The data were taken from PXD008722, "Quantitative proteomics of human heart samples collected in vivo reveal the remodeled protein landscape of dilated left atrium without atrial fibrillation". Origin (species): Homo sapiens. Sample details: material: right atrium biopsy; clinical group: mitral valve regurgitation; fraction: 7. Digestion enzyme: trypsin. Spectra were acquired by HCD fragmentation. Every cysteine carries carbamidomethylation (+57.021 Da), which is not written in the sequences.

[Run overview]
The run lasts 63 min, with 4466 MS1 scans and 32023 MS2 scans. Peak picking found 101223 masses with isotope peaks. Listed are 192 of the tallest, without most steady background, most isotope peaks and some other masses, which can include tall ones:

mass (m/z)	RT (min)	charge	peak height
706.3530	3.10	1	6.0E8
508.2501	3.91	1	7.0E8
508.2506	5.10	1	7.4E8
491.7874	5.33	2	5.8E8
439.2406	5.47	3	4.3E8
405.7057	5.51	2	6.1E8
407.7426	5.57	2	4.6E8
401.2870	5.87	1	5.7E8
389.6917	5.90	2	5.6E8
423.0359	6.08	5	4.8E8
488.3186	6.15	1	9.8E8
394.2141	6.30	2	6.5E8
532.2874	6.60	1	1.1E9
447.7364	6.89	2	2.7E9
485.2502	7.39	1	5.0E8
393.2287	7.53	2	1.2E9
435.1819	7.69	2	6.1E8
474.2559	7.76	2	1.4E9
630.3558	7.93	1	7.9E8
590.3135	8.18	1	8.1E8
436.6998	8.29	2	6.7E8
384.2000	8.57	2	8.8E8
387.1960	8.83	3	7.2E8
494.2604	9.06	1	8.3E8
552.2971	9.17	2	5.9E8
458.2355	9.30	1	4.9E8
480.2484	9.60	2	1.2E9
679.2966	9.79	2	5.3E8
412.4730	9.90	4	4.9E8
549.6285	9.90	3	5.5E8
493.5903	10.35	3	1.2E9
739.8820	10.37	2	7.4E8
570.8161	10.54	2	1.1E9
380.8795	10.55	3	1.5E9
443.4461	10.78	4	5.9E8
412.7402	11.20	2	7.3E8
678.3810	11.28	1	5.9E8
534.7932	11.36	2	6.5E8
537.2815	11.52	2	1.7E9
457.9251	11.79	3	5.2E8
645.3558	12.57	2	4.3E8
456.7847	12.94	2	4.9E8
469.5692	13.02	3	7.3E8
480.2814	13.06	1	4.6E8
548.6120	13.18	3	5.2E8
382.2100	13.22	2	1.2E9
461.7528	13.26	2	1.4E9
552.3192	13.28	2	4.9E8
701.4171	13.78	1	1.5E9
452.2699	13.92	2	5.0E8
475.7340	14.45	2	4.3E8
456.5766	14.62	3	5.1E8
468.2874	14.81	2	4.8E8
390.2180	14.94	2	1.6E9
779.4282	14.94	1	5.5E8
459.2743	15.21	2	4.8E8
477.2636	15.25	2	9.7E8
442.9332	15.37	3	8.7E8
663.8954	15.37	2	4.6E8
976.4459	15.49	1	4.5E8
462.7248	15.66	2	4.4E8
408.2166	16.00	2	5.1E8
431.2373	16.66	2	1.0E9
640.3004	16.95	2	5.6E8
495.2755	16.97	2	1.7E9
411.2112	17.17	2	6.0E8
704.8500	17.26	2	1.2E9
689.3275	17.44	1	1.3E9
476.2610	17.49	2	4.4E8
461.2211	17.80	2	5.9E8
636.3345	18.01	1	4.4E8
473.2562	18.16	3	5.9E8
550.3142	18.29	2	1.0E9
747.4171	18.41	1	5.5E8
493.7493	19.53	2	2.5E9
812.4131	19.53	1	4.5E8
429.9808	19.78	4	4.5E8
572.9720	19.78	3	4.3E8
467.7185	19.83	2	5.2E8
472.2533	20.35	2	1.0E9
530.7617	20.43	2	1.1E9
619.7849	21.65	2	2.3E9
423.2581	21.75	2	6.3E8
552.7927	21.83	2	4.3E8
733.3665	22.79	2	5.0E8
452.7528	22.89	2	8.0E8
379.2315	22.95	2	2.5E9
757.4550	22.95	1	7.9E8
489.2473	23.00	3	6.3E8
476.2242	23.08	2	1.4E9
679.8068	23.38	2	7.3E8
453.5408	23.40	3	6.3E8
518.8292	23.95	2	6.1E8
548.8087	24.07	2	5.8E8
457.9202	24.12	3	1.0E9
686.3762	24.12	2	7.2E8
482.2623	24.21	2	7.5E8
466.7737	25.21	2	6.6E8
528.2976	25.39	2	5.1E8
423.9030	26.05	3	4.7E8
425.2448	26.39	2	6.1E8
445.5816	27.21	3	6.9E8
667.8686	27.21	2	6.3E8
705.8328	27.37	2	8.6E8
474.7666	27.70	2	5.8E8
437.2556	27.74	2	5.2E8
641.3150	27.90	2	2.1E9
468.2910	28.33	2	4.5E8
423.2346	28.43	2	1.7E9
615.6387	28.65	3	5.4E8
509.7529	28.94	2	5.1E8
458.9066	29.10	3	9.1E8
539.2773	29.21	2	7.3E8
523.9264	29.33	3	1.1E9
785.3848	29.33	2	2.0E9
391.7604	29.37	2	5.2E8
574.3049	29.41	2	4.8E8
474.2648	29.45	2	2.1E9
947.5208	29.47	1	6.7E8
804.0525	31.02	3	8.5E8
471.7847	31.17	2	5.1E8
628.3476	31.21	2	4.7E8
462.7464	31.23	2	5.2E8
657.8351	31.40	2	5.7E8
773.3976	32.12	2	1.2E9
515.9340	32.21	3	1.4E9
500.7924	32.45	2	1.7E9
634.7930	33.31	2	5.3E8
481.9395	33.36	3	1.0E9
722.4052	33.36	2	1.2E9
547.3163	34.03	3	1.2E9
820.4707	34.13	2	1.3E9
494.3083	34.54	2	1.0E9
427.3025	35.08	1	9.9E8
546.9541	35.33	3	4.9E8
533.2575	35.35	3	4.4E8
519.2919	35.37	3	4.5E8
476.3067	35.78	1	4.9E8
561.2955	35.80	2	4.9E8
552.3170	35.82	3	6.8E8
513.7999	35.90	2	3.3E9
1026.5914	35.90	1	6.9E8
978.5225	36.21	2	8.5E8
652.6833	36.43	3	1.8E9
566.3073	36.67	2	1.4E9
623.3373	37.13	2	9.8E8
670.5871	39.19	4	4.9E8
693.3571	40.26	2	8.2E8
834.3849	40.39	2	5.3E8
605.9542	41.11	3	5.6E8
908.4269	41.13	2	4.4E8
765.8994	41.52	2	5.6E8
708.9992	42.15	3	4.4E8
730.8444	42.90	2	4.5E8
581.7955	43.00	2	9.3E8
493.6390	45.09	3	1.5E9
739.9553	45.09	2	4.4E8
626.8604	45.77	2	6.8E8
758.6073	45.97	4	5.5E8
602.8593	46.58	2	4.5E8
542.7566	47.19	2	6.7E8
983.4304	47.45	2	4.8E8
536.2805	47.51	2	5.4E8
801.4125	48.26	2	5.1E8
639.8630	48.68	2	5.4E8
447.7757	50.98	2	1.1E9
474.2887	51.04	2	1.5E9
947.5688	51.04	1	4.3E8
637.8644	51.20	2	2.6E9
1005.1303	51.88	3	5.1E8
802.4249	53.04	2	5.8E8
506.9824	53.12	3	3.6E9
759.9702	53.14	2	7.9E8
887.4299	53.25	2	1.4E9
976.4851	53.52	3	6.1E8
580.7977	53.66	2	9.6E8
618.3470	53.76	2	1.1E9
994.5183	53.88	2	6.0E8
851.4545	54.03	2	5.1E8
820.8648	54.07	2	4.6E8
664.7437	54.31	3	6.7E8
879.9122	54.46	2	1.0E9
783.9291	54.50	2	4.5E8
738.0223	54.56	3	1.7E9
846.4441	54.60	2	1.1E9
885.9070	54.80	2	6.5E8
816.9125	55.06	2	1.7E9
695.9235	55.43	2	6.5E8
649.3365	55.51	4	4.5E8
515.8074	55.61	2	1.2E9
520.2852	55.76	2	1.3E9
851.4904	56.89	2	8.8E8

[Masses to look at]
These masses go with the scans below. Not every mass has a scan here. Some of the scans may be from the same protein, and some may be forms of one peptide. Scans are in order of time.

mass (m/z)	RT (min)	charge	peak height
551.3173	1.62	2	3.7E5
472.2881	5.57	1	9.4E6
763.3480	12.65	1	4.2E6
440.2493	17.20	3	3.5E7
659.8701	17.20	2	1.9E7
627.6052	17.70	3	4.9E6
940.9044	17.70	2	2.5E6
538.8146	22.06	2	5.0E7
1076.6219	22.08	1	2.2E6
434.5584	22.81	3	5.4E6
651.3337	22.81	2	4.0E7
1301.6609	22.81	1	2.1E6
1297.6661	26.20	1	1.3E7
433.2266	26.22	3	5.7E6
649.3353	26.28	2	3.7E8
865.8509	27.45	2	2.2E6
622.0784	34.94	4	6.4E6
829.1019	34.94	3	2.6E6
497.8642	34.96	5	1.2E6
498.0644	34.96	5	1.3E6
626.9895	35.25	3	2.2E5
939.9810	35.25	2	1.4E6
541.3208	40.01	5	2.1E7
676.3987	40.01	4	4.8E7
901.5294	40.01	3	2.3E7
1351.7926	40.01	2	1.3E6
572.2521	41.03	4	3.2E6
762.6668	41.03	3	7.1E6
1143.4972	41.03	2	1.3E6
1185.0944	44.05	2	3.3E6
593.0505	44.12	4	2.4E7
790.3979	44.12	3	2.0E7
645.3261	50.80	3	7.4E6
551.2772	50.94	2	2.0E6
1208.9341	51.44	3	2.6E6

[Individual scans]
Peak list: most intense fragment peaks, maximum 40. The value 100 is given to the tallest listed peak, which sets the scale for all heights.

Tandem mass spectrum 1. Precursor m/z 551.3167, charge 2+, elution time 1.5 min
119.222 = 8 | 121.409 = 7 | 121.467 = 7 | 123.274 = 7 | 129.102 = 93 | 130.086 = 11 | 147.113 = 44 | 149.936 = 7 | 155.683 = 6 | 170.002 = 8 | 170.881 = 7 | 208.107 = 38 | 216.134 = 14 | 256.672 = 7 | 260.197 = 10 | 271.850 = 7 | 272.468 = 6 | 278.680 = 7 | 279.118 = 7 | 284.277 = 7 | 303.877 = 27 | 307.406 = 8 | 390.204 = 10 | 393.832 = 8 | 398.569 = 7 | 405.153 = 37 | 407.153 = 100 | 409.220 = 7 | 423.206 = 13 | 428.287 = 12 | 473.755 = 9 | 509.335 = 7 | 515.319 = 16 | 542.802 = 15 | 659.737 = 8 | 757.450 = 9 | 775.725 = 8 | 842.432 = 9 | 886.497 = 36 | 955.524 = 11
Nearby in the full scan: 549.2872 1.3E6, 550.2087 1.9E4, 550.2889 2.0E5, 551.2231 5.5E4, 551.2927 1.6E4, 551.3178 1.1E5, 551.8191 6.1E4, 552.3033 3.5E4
Leading candidate: SKENKSPAIK
Estimated confidence: near certain
Source protein: Tyrosine-protein kinase Yes (YES1, P07947)
Matched peaks: y1-H2O at 129.102, y1-NH3 at 130.086, y1 at 147.113, b2 at 216.134, y2 at 260.197, y4 at 428.287, y5 at 515.319, precursor-NH3 2+ at 542.802, y7 at 757.450, b8 at 842.432, y8 at 886.497, b9 at 955.524

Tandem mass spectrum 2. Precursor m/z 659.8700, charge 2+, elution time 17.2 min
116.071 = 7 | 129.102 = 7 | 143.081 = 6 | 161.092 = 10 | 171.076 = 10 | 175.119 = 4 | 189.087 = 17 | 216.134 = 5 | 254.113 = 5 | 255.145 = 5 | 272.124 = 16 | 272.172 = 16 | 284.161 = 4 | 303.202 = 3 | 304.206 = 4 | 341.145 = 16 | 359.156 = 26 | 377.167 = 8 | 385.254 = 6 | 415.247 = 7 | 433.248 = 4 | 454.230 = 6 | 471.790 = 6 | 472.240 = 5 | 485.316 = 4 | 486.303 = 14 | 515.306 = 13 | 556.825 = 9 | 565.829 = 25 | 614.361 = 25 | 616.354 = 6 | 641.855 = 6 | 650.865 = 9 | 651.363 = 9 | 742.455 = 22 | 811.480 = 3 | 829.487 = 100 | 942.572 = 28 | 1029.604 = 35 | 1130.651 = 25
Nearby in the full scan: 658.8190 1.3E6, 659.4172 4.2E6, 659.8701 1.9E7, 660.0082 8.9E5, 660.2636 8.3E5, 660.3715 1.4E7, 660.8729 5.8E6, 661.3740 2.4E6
Leading candidate: STTSISKQTLPR
Estimated confidence: near certain
Source protein: LIM domain-binding protein 3 (LDB3, O75112)
Matched peaks: a2 at 161.092, b2-H2O at 171.076, y1 at 175.119, b2 at 189.087, internal SK at 216.134, y2-NH3 at 255.145, b3-H2O at 272.124, y2 at 272.172, b4-H2O at 359.156, b4 at 377.167, y3 at 385.254, y7 2+ at 415.247, y8 2+ at 471.790, b5-H2O at 472.240, y4 at 486.303, y9 2+ at 515.306, y10-H2O 2+ at 556.825, y10 2+ at 565.829, y5 at 614.361, y11 2+ at 616.354, precursor-H2O 2+ at 650.865, precursor-H2O 2+ M+1 at 651.363, y6 at 742.455, y7-H2O at 811.480, y7 at 829.487, y8 at 942.572, y9 at 1029.604, y10 at 1130.651

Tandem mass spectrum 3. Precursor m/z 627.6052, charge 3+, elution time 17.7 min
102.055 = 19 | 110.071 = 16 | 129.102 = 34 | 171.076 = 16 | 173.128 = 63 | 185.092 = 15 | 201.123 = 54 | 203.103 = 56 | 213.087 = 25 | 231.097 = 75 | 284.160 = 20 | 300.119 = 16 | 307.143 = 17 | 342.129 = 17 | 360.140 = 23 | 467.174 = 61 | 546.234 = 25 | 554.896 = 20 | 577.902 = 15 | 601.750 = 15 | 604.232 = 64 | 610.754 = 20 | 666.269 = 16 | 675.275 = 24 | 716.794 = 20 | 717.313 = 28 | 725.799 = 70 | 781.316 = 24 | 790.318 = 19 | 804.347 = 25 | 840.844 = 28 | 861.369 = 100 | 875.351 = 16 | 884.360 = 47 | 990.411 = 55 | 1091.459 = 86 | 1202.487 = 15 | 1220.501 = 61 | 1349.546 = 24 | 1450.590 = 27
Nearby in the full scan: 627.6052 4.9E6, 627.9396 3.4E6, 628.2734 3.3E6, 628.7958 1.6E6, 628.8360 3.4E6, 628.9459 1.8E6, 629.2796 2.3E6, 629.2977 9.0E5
Leading candidate: ISTETEETEGSLHCCK
Estimated confidence: near certain
Source protein: Ubiquitin carboxyl-terminal hydrolase 15 (USP15, Q9Y4E8)
Matched peaks: E immonium at 102.055, H immonium at 110.071, y1-H2O at 129.102, a2 at 173.128, b2 at 201.123, internal TE-CO at 203.103, internal TE-H2O at 213.087, internal TE at 231.097, b3-H2O at 284.160, y2 at 307.143, internal ETE-H2O at 342.129, internal ETE at 360.140, y3 at 467.174, y9 2+ at 546.234, y10-H2O 2+ at 601.750, y4 at 604.232, y10 2+ at 610.754, y11-H2O 2+ at 666.269, y11 2+ at 675.275, y12-H2O 2+ at 716.794, y5 at 717.313, y12 2+ at 725.799, y13-H2O 2+ at 781.316, y13 2+ at 790.318, y6 at 804.347, y14 2+ at 840.844, y7 at 861.369, y15-H2O 2+ at 875.351, y15 2+ at 884.360, y8 at 990.411, y9 at 1091.459, y10-H2O at 1202.487, y10 at 1220.501, y11 at 1349.546, y12 at 1450.590

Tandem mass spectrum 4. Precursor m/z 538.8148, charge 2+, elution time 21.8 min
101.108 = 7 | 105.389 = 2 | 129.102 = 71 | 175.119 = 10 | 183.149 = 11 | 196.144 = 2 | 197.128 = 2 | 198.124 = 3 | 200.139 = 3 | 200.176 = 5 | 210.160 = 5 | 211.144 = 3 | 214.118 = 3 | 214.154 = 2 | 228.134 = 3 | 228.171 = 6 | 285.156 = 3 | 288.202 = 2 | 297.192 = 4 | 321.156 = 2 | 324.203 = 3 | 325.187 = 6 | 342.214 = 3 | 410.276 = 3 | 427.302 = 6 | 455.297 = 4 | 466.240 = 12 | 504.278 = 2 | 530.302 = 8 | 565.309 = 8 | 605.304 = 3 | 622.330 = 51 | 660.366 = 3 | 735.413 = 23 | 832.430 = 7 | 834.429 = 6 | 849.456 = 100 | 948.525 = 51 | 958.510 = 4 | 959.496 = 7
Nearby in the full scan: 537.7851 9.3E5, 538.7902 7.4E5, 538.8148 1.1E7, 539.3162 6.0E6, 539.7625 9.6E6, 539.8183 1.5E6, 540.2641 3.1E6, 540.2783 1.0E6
Leading candidate: KVNLGVGAYR
Estimated confidence: near certain
Source protein: Aspartate aminotransferase, cytoplasmic (GOT1, P17174)
Matched peaks: a1 at 101.108, y1 at 175.119, internal NL-CO at 200.139, a2 at 200.176, b2-H2O at 210.160, b2-NH3 at 211.144, internal VN at 214.118, internal NL at 228.134, b2 at 228.171, internal NLG at 285.156, b6-H2O 2+ at 297.192, y2-NH3 at 321.156, b3-H2O at 324.203, b3-NH3 at 325.187, b3 at 342.214, a4 at 427.302, b4 at 455.297, y4 at 466.240, precursor-NH3 2+ at 530.302, y5 at 565.309, y6-NH3 at 605.304, y6 at 622.330, y7 at 735.413, y8-NH3 at 832.430, y8 at 849.456, y9 at 948.525

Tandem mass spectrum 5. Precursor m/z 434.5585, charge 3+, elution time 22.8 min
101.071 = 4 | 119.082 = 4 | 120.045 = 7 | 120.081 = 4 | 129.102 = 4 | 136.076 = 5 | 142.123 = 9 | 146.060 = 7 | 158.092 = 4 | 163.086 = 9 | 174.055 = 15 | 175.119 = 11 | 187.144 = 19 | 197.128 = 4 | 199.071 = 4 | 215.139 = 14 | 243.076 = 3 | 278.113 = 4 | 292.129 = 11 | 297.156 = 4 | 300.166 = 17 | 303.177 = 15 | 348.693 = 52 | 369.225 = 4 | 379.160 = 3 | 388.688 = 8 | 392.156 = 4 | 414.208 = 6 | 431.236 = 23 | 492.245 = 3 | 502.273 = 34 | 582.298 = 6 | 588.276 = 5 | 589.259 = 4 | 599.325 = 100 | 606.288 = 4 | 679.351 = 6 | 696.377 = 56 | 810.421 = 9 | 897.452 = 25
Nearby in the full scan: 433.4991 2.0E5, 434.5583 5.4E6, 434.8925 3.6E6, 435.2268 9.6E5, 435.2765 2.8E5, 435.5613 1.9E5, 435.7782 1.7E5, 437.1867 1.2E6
Leading candidate: ITW(kyn)SNPPAQGAR
Estimated confidence: very likely
Source protein: Aspartate aminotransferase, cytoplasmic (GOT1, P17174)
Matched peaks: Q immonium at 101.071, y1-NH3 at 158.092, y1 at 175.119, a2 at 187.144, b2-H2O at 197.128, b2 at 215.139, internal W(kyn)S at 278.113, internal TW(kyn) at 292.129, internal PAQ at 297.156, y6 2+ at 300.166, y3 at 303.177, y7 2+ at 348.693, internal TW(kyn)S at 379.160, internal W(kyn)SN at 392.156, y4-NH3 at 414.208, y4 at 431.236, b4 at 492.245, y5 at 502.273, y6-NH3 at 582.298, b5-H2O at 588.276, b5-NH3 at 589.259, y6 at 599.325, b5 at 606.288, y7-NH3 at 679.351, y7 at 696.377, y8 at 810.421, y9 at 897.452

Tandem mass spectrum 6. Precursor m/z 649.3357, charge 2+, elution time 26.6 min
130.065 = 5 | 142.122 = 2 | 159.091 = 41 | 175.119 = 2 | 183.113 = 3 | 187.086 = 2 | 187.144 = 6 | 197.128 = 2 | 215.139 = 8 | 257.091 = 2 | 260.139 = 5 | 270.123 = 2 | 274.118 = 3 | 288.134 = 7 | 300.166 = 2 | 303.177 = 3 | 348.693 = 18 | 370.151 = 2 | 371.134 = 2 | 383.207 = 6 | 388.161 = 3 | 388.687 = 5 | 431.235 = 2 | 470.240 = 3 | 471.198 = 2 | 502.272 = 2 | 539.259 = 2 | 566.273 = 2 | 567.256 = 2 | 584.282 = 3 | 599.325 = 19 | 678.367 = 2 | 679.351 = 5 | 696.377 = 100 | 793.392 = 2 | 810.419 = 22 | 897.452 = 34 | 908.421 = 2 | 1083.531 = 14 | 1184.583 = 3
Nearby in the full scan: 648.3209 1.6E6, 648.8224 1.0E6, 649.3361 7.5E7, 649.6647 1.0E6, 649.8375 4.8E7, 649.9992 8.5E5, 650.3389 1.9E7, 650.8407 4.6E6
Relative to scan 5, this peptide measures about 4.00 Da lighter. Recurring here: that scan's y4, y5, y6, y6 2+, y7, y7 2+, y8 and y9.
Leading candidate: ITWSNPPAQGAR
Estimated confidence: near certain
Source protein: Aspartate aminotransferase, cytoplasmic (GOT1, P17174)
Matched peaks: W immonium at 159.091, y1 at 175.119, a2 at 187.144, b2-H2O at 197.128, b2 at 215.139, internal TW-CO at 260.139, internal TW-H2O at 270.123, internal WS at 274.118, internal TW at 288.134, y6 2+ at 300.166, y3 at 303.177, y7 2+ at 348.693, internal WSN-H2O at 370.151, b3-H2O at 383.207, internal WSN at 388.161, y4 at 431.235, b4-H2O at 470.240, y5 at 502.272, b5-H2O at 584.282, y6 at 599.325, y7-NH3 at 679.351, y7 at 696.377, y8-NH3 at 793.392, y8 at 810.419, y9 at 897.452, y10 at 1083.531, y11 at 1184.583

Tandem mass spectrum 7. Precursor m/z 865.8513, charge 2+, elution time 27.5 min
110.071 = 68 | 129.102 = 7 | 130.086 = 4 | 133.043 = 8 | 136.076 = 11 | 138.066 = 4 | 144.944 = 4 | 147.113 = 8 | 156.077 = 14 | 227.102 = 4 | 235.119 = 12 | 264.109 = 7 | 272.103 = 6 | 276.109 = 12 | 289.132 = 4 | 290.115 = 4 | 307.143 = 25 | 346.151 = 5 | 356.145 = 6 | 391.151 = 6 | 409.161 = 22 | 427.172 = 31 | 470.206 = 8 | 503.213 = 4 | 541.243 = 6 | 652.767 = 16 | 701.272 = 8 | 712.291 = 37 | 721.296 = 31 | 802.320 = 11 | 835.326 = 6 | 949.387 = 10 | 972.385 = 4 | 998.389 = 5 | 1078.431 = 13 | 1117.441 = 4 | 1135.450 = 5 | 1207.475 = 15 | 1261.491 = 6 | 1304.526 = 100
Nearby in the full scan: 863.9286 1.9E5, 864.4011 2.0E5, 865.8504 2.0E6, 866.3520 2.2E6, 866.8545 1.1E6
Leading candidate: SW(ox)HPEEFTCAYCK
Estimated confidence: likely
Source protein: LIM domain-binding protein 3 (LDB3, O75112), if the peptide is right
Matched peaks: H immonium at 110.071, y1-H2O at 129.102, y1-NH3 at 130.086, C(cam) immonium at 133.043, Y immonium at 136.076, y1 at 147.113, internal PE at 227.102, internal HP at 235.119, b2-H2O at 272.103, y2-H2O at 289.132, b2 at 290.115, y2 at 307.143, internal PEE at 356.145, b3-H2O at 409.161, b3 at 427.172, y3 at 470.206, internal PEEF at 503.213, y4 at 541.243, y10 2+ at 652.767, y5 at 701.272, y11-H2O 2+ at 712.291, y11 2+ at 721.296, y6 at 802.320, y7 at 949.387, y8 at 1078.431, y9 at 1207.475, b10 at 1261.491, y10 at 1304.526

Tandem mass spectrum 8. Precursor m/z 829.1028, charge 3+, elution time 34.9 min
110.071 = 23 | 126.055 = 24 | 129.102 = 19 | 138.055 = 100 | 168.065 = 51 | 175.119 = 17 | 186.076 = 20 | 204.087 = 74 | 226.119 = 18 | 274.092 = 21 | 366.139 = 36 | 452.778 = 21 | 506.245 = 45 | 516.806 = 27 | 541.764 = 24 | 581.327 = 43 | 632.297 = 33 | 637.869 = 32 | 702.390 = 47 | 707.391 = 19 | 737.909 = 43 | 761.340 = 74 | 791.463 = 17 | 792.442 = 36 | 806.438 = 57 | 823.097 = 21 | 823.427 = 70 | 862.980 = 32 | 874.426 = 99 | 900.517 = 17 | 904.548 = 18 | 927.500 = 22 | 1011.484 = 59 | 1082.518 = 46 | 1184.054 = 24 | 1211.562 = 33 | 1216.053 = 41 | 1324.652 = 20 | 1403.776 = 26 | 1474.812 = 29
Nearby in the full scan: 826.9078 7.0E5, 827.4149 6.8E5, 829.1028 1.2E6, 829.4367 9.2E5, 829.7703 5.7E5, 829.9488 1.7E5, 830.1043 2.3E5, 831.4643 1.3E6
Leading candidate: KRLQQHIQELEAHLEAEEGAR
Estimated confidence: near certain
Source protein: Myosin-14 (MYH14, Q7Z406)
Matched peaks: H immonium at 110.071, y1 at 175.119, b7 2+ at 452.778, y9 2+ at 506.245, b8 2+ at 516.806, y10 2+ at 541.764, b9 2+ at 581.327, y6 at 632.297, b10 2+ at 637.869, b11 2+ at 702.390, b12 2+ at 737.909, y7 at 761.340, b6 at 791.463, b13 2+ at 806.438, precursor-H2O 3+ at 823.097, precursor-NH3 3+ at 823.427, b14 2+ at 862.980, y8 at 874.426, b7 at 904.548, b15 2+ at 927.500, y9 at 1011.484, y10 at 1082.518, y11 at 1211.562, y12 at 1324.652, b11 at 1403.776, b12 at 1474.812

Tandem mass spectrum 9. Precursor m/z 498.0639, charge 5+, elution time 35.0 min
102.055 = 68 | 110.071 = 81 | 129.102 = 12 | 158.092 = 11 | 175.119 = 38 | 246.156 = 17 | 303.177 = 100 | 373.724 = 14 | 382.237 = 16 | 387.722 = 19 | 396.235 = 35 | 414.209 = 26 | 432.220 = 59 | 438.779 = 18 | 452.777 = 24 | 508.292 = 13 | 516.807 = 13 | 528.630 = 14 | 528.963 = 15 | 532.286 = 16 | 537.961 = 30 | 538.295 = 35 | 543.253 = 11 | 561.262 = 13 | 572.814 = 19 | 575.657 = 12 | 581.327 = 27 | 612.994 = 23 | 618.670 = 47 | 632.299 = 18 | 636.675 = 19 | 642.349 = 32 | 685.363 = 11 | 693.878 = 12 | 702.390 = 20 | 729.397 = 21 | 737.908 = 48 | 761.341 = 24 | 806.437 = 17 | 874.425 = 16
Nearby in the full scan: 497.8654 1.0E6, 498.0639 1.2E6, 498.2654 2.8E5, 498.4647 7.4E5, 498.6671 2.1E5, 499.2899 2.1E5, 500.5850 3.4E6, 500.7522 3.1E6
Leading candidate: KRLQQHIQELEAHLEAEEGAR with an M+1 precursor
Estimated confidence: near certain
Source protein: Myosin-14 (MYH14, Q7Z406)
Matched peaks: E immonium at 102.055, H immonium at 110.071, y1-NH3 at 158.092, y1 at 175.119, y2 at 246.156, y3 at 303.177, b6-NH3 2+ at 387.722, b6 2+ at 396.235, y4-H2O at 414.209, y4 at 432.220, b7 2+ at 452.777, b8-NH3 2+ at 508.292, b8 2+ at 516.807, b13 3+ at 537.961, b13 3+ M+1 at 538.295, y5-H2O at 543.253, y5 at 561.262, b9-NH3 2+ at 572.814, b14 3+ at 575.657, b9 2+ at 581.327, b15 3+ at 618.670, y6 at 632.299, b16 3+ at 642.349, b17 3+ at 685.363, b11-NH3 2+ at 693.878, b11 2+ at 702.390, b12-NH3 2+ at 729.397, b12 2+ at 737.908, y7 at 761.341, b13 2+ at 806.437, y8 at 874.425

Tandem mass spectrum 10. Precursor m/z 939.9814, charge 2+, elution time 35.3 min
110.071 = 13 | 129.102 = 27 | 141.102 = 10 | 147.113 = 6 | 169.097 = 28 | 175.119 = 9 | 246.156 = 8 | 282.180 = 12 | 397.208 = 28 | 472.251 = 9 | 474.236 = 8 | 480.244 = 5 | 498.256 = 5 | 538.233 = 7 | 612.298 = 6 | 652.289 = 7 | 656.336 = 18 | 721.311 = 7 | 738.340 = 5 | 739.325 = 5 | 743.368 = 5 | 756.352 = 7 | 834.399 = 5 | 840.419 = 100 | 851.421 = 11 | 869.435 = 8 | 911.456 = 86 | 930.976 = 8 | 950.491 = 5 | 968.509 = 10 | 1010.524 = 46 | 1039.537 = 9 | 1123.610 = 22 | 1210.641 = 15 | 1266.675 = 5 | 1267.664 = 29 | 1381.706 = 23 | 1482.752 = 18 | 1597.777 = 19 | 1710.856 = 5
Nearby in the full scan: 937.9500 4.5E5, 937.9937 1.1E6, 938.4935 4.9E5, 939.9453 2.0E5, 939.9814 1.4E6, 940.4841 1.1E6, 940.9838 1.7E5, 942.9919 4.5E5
Leading candidate: PALDTNGSLVAPSPSPEAR
Estimated confidence: near certain
Source protein: LIM domain-binding protein 3 (LDB3, O75112)
Matched peaks: a2 at 141.102, b2 at 169.097, y1 at 175.119, y2 at 246.156, b3 at 282.180, b4 at 397.208, y4 at 472.251, b5-H2O at 480.244, b5 at 498.256, b6 at 612.298, b7-NH3 at 652.289, y6 at 656.336, b8-H2O at 738.340, b8-NH3 at 739.325, y7 at 743.368, b8 at 756.352, y8 at 840.419, b9-H2O at 851.421, b9 at 869.435, y9 at 911.456, precursor-H2O 2+ at 930.976, b10-H2O at 950.491, b10 at 968.509, y10 at 1010.524, b11 at 1039.537, y11 at 1123.610, y12 at 1210.641, y13 at 1267.664, y14 at 1381.706, y15 at 1482.752, y16 at 1597.777, y17 at 1710.856

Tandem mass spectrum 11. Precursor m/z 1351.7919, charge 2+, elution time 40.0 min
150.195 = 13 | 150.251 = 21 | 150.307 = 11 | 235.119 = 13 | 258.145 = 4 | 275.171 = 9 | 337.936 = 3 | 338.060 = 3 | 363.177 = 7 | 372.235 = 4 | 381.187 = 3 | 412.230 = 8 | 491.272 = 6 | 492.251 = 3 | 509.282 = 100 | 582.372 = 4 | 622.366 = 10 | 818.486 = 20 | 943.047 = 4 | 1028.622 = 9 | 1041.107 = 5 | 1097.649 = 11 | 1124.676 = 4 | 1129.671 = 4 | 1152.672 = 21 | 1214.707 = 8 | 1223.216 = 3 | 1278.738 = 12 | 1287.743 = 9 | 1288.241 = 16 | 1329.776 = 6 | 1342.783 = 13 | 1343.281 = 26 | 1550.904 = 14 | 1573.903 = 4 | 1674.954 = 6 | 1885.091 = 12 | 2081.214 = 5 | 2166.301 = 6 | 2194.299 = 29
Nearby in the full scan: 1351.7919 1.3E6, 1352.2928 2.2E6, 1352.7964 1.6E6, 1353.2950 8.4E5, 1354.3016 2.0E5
Leading candidate: SKRPIPISTTAPPVQTPLPVIPHQK
Estimated confidence: very likely
Source protein: LIM domain-binding protein 3 (LDB3, O75112)
Matched peaks: internal PH at 235.119, y2-NH3 at 258.145, y2 at 275.171, internal PHQ at 363.177, b3 at 372.235, y3 at 412.230, y4-H2O at 491.272, y4-NH3 at 492.251, y4 at 509.282, b5 at 582.372, y5 at 622.366, y7 at 818.486, b18 2+ at 943.047, y9 at 1028.622, b20 2+ at 1041.107, b21 2+ at 1097.649, a11 at 1124.676, y10 at 1129.671, b11 at 1152.672, b23 2+ at 1214.707, b24 2+ at 1278.738, precursor-H2O 2+ at 1342.783, precursor-NH3 2+ at 1343.281, y14 at 1550.904, b15 at 1573.903, b16 at 1674.954, b18 at 1885.091, b20 at 2081.214, a21 at 2166.301, b21 at 2194.299

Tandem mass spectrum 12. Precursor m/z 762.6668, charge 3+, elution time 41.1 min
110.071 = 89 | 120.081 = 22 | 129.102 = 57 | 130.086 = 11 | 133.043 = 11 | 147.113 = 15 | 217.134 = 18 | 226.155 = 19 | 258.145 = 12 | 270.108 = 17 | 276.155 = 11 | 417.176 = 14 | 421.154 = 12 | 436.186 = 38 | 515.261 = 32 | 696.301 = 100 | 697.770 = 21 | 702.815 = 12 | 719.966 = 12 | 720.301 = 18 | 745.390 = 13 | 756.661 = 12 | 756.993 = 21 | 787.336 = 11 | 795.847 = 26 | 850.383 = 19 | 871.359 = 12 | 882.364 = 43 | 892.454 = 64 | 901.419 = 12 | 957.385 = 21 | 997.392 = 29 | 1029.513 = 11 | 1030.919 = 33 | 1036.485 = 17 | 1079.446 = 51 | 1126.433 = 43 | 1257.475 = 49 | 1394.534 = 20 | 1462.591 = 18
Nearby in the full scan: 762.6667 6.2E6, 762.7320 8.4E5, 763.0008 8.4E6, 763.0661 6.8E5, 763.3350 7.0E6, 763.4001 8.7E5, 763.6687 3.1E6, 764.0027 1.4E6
Leading candidate: KPFGN(deam)SLFHMEDGEPYCEK
Estimated confidence: very likely
Source protein: LIM domain-binding protein 3 (LDB3, O75112)
Matched peaks: H immonium at 110.071, F immonium at 120.081, y1-H2O at 129.102, y1-NH3 at 130.086, C(cam) immonium at 133.043, y1 at 147.113, b2 at 226.155, y2-H2O at 258.145, y2 at 276.155, internal PFGN(deam) at 417.176, internal PYC at 421.154, y3 at 436.186, b9 2+ at 515.261, y5 at 696.301, y11 2+ at 697.770, b12 2+ at 702.815, y18 3+ at 719.966, y18 3+ M+1 at 720.301, b7 at 745.390, precursor-H2O 3+ at 756.661, precursor-NH3 3+ at 756.993, b14-NH3 2+ at 787.336, b14 2+ at 795.847, y14 2+ at 871.359, y7 at 882.364, b8 at 892.454, y16 2+ at 957.385, y8 at 997.392, b9 at 1029.513, y17 2+ at 1030.919, y18 2+ at 1079.446, y9 at 1126.433, y10 at 1257.475, y11 at 1394.534

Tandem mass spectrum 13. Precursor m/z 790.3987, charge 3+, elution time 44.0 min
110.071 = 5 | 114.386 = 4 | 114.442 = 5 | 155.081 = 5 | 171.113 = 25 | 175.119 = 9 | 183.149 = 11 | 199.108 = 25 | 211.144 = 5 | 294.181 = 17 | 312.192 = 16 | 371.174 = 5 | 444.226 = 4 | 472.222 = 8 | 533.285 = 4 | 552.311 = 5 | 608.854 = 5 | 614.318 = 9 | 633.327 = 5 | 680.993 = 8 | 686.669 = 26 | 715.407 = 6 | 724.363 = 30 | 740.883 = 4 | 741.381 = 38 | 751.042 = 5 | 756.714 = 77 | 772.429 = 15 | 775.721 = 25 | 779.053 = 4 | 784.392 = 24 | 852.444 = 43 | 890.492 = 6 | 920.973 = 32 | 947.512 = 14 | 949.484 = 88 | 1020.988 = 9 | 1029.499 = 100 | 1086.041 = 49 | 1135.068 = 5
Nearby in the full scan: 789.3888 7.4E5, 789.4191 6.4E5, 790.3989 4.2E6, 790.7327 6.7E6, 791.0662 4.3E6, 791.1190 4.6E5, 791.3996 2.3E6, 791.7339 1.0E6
Leading candidate: TPLCGHCNNVIRGPFLVAMGR
Estimated confidence: near certain
Source protein: LIM domain-binding protein 3 (LDB3, O75112)
Matched peaks: H immonium at 110.071, internal GP at 155.081, a2 at 171.113, y1 at 175.119, internal PL-CO at 183.149, b2 at 199.108, internal PL at 211.144, b3-H2O at 294.181, b3 at 312.192, internal PLC at 371.174, a4 at 444.226, b4 at 472.222, y5 at 533.285, y10 2+ at 552.311, y11 2+ at 608.854, y18 3+ at 686.669, y13 2+ at 715.407, y19 3+ at 724.363, y20 3+ at 756.714, y14 2+ at 772.429, precursor-H2O 3+ at 784.392, y15 2+ at 852.444, y8 at 890.492, y16 2+ at 920.973, y9 at 947.512, y17 2+ at 949.484, y18-NH3 2+ at 1020.988, y18 2+ at 1029.499, y19 2+ at 1086.041

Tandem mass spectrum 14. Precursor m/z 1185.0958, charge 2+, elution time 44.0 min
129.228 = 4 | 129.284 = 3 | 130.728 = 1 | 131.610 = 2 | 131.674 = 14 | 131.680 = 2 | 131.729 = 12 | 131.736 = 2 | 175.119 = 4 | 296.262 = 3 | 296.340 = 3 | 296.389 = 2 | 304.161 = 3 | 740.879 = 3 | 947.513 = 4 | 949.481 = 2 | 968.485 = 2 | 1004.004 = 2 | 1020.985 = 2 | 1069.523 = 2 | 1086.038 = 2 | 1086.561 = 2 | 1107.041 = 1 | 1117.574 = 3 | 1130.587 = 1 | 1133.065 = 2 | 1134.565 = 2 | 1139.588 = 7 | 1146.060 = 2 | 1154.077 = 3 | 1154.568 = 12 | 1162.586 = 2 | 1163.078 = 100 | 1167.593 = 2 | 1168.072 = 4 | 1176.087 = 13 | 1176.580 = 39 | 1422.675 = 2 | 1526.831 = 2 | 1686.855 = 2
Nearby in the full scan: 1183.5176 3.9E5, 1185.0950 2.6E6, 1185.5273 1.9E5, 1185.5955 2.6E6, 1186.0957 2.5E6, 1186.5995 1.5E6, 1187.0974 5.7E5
Same neutral mass as scan 13, at another charge and at about the same time. Recurring here: that scan's y1, y9, y17 2+ and y19 2+.
Leading candidate: TPLCGHCNNVIRGPFLVAMGR
Estimated confidence: very likely
Source protein: LIM domain-binding protein 3 (LDB3, O75112)
Matched peaks: y1 at 175.119, y9 at 947.513, y17 2+ at 949.481, b17 2+ at 968.485, b18 2+ at 1004.004, y18-NH3 2+ at 1020.985, b19 2+ at 1069.523, y19 2+ at 1086.038, y20 2+ at 1134.565, precursor-H2O 2+ at 1176.087, precursor-NH3 2+ at 1176.580, b12 at 1422.675, y14-NH3 at 1526.831, y15-NH3 at 1686.855

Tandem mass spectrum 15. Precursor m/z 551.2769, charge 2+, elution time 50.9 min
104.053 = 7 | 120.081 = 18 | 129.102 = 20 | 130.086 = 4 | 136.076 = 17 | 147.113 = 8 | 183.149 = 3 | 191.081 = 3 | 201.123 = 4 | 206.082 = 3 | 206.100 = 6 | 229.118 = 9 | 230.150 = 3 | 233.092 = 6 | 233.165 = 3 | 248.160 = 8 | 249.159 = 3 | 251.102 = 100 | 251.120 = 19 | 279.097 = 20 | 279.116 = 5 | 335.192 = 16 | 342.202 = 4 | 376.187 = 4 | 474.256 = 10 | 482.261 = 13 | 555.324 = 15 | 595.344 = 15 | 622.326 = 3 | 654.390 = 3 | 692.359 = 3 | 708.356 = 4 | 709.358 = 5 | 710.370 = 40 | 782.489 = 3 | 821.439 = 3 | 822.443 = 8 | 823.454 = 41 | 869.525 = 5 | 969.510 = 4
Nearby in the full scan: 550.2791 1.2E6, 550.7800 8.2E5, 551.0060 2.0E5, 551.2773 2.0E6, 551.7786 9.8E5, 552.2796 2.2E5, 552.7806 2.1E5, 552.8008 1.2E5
Leading candidate: DYIN(deam)LFSTK
Estimated confidence: near certain
Source protein: LIM domain-binding protein 3 (LDB3, O75112)
Matched peaks: F immonium at 120.081, y1-H2O at 129.102, y1-NH3 at 130.086, Y immonium at 136.076, y1 at 147.113, internal IN(deam)-CO at 201.123, internal IN(deam) at 229.118, y2-H2O at 230.150, y2 at 248.160, a2 at 251.102, b2 at 279.097, y3 at 335.192, internal IN(deam)L at 342.202, internal N(deam)LF at 376.187, y4 at 482.261, y5 at 595.344, y6-H2O at 692.359, y6 at 710.370, y7 at 823.454

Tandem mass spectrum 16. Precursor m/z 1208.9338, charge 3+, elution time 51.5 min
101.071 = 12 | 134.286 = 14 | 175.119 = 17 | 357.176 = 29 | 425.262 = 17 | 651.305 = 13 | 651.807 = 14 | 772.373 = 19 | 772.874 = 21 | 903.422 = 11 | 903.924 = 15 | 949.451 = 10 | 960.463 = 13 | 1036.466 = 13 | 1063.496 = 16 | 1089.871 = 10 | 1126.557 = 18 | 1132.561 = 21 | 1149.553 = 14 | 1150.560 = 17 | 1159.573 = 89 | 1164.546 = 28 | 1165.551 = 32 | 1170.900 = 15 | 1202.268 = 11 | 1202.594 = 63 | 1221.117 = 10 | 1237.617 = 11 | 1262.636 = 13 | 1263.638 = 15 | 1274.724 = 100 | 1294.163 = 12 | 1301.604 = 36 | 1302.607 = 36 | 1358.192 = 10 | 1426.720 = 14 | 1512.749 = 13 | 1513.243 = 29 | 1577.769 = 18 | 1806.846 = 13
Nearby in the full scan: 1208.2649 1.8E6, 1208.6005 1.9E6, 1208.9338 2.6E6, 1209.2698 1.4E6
Leading candidate: IDQLEGDHQLIQEALIFDN(deam)KHTNYTMEHIR with an M+2 precursor
Estimated confidence: toss-up
Next best: IDQLEGDHQLIQ(deam)EALIFDNKHTNYTMEHIR with an M+2 precursor (long shot); IDQLEGDHQLIQEALIFDNKHTNYTMEHIR with an M+3 precursor (long shot)
Source protein: Alpha-actinin-1 (ACTN1, P12814)
Matched peaks (top candidate): Q immonium at 101.071, y1 at 175.119, b3 at 357.176, y3 at 425.262, y10 2+ at 651.305, y10 2+ M+1 at 651.807, y12 2+ at 772.874, y14 2+ at 903.924, y7 at 949.451, y15 2+ at 960.463, b9 at 1036.466, y8 at 1063.496, b10 at 1149.553, b10 M+1 at 1150.560, y9 at 1164.546, y9 M+1 at 1165.551, precursor-H2O 3+ at 1202.268, precursor-NH3 3+ at 1202.594, b21-H2O 2+ at 1221.117, y20 2+ at 1237.617, b11 at 1262.636, b11 M+1 at 1263.638, y21 2+ at 1294.163, y10 at 1301.604, y10 M+1 at 1302.607, y22 2+ at 1358.192, y23 2+ at 1426.720, y25 2+ at 1512.749, y25 2+ M+1 at 1513.243, y14 at 1806.846

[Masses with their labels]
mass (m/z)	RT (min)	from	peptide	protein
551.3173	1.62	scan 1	SKENKSPAIK	YES1
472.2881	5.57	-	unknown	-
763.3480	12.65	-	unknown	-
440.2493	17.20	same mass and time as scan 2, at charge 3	STTSISKQTLPR	LDB3
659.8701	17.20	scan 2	STTSISKQTLPR	LDB3
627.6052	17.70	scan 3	ISTETEETEGSLHCCK	USP15
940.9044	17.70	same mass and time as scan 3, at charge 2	ISTETEETEGSLHCCK	USP15
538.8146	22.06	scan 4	KVNLGVGAYR	GOT1
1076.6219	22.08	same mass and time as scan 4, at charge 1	KVNLGVGAYR	GOT1
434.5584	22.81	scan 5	ITW(kyn)SNPPAQGAR	GOT1
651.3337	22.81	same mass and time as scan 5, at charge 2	ITW(kyn)SNPPAQGAR	GOT1
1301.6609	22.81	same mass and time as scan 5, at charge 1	ITW(kyn)SNPPAQGAR	GOT1
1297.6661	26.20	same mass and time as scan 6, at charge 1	ITWSNPPAQGAR	GOT1
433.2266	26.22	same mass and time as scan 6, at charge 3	ITWSNPPAQGAR	GOT1
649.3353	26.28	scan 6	ITWSNPPAQGAR	GOT1
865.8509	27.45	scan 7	SW(ox)HPEEFTCAYCK (uncertain)	LDB3, if the peptide is right
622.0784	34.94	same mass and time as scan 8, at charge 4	KRLQQHIQELEAHLEAEEGAR	MYH14
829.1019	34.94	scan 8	KRLQQHIQELEAHLEAEEGAR	MYH14
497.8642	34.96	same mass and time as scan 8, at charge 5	KRLQQHIQELEAHLEAEEGAR	MYH14
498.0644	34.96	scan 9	KRLQQHIQELEAHLEAEEGAR with an M+1 precursor	MYH14
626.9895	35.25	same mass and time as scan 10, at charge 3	PALDTNGSLVAPSPSPEAR	LDB3
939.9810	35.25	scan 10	PALDTNGSLVAPSPSPEAR	LDB3
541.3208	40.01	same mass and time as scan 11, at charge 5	SKRPIPISTTAPPVQTPLPVIPHQK	LDB3
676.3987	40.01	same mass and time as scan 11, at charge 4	SKRPIPISTTAPPVQTPLPVIPHQK	LDB3
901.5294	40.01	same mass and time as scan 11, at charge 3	SKRPIPISTTAPPVQTPLPVIPHQK	LDB3
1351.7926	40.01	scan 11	SKRPIPISTTAPPVQTPLPVIPHQK	LDB3
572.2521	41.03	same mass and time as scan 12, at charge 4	KPFGN(deam)SLFHMEDGEPYCEK	LDB3
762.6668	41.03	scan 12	KPFGN(deam)SLFHMEDGEPYCEK	LDB3
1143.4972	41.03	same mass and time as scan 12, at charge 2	KPFGN(deam)SLFHMEDGEPYCEK	LDB3
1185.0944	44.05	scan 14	TPLCGHCNNVIRGPFLVAMGR	LDB3
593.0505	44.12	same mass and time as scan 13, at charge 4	TPLCGHCNNVIRGPFLVAMGR	LDB3
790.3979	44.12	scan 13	TPLCGHCNNVIRGPFLVAMGR	LDB3
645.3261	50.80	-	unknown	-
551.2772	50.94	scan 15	DYIN(deam)LFSTK	LDB3
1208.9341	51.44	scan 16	IDQLEGDHQLIQEALIFDN(deam)KHTNYTMEHIR with an M+2 precursor (uncertain)	ACTN1

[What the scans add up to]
- Scans 2, 10, 11, 12, 13, 14 and 15: 6 peptides of LIM domain-binding protein 3 (LDB3, O75112). These scans cover residues 83-107, 109-127, 505-516, 548-568 and 641-668 of its 727 residues. Scan 7 may belong here too.
- Scans 4, 5 and 6: 2 peptides of Aspartate aminotransferase, cytoplasmic (GOT1, P17174). These scans cover residues 33-42 and 294-305 of its 413 residues.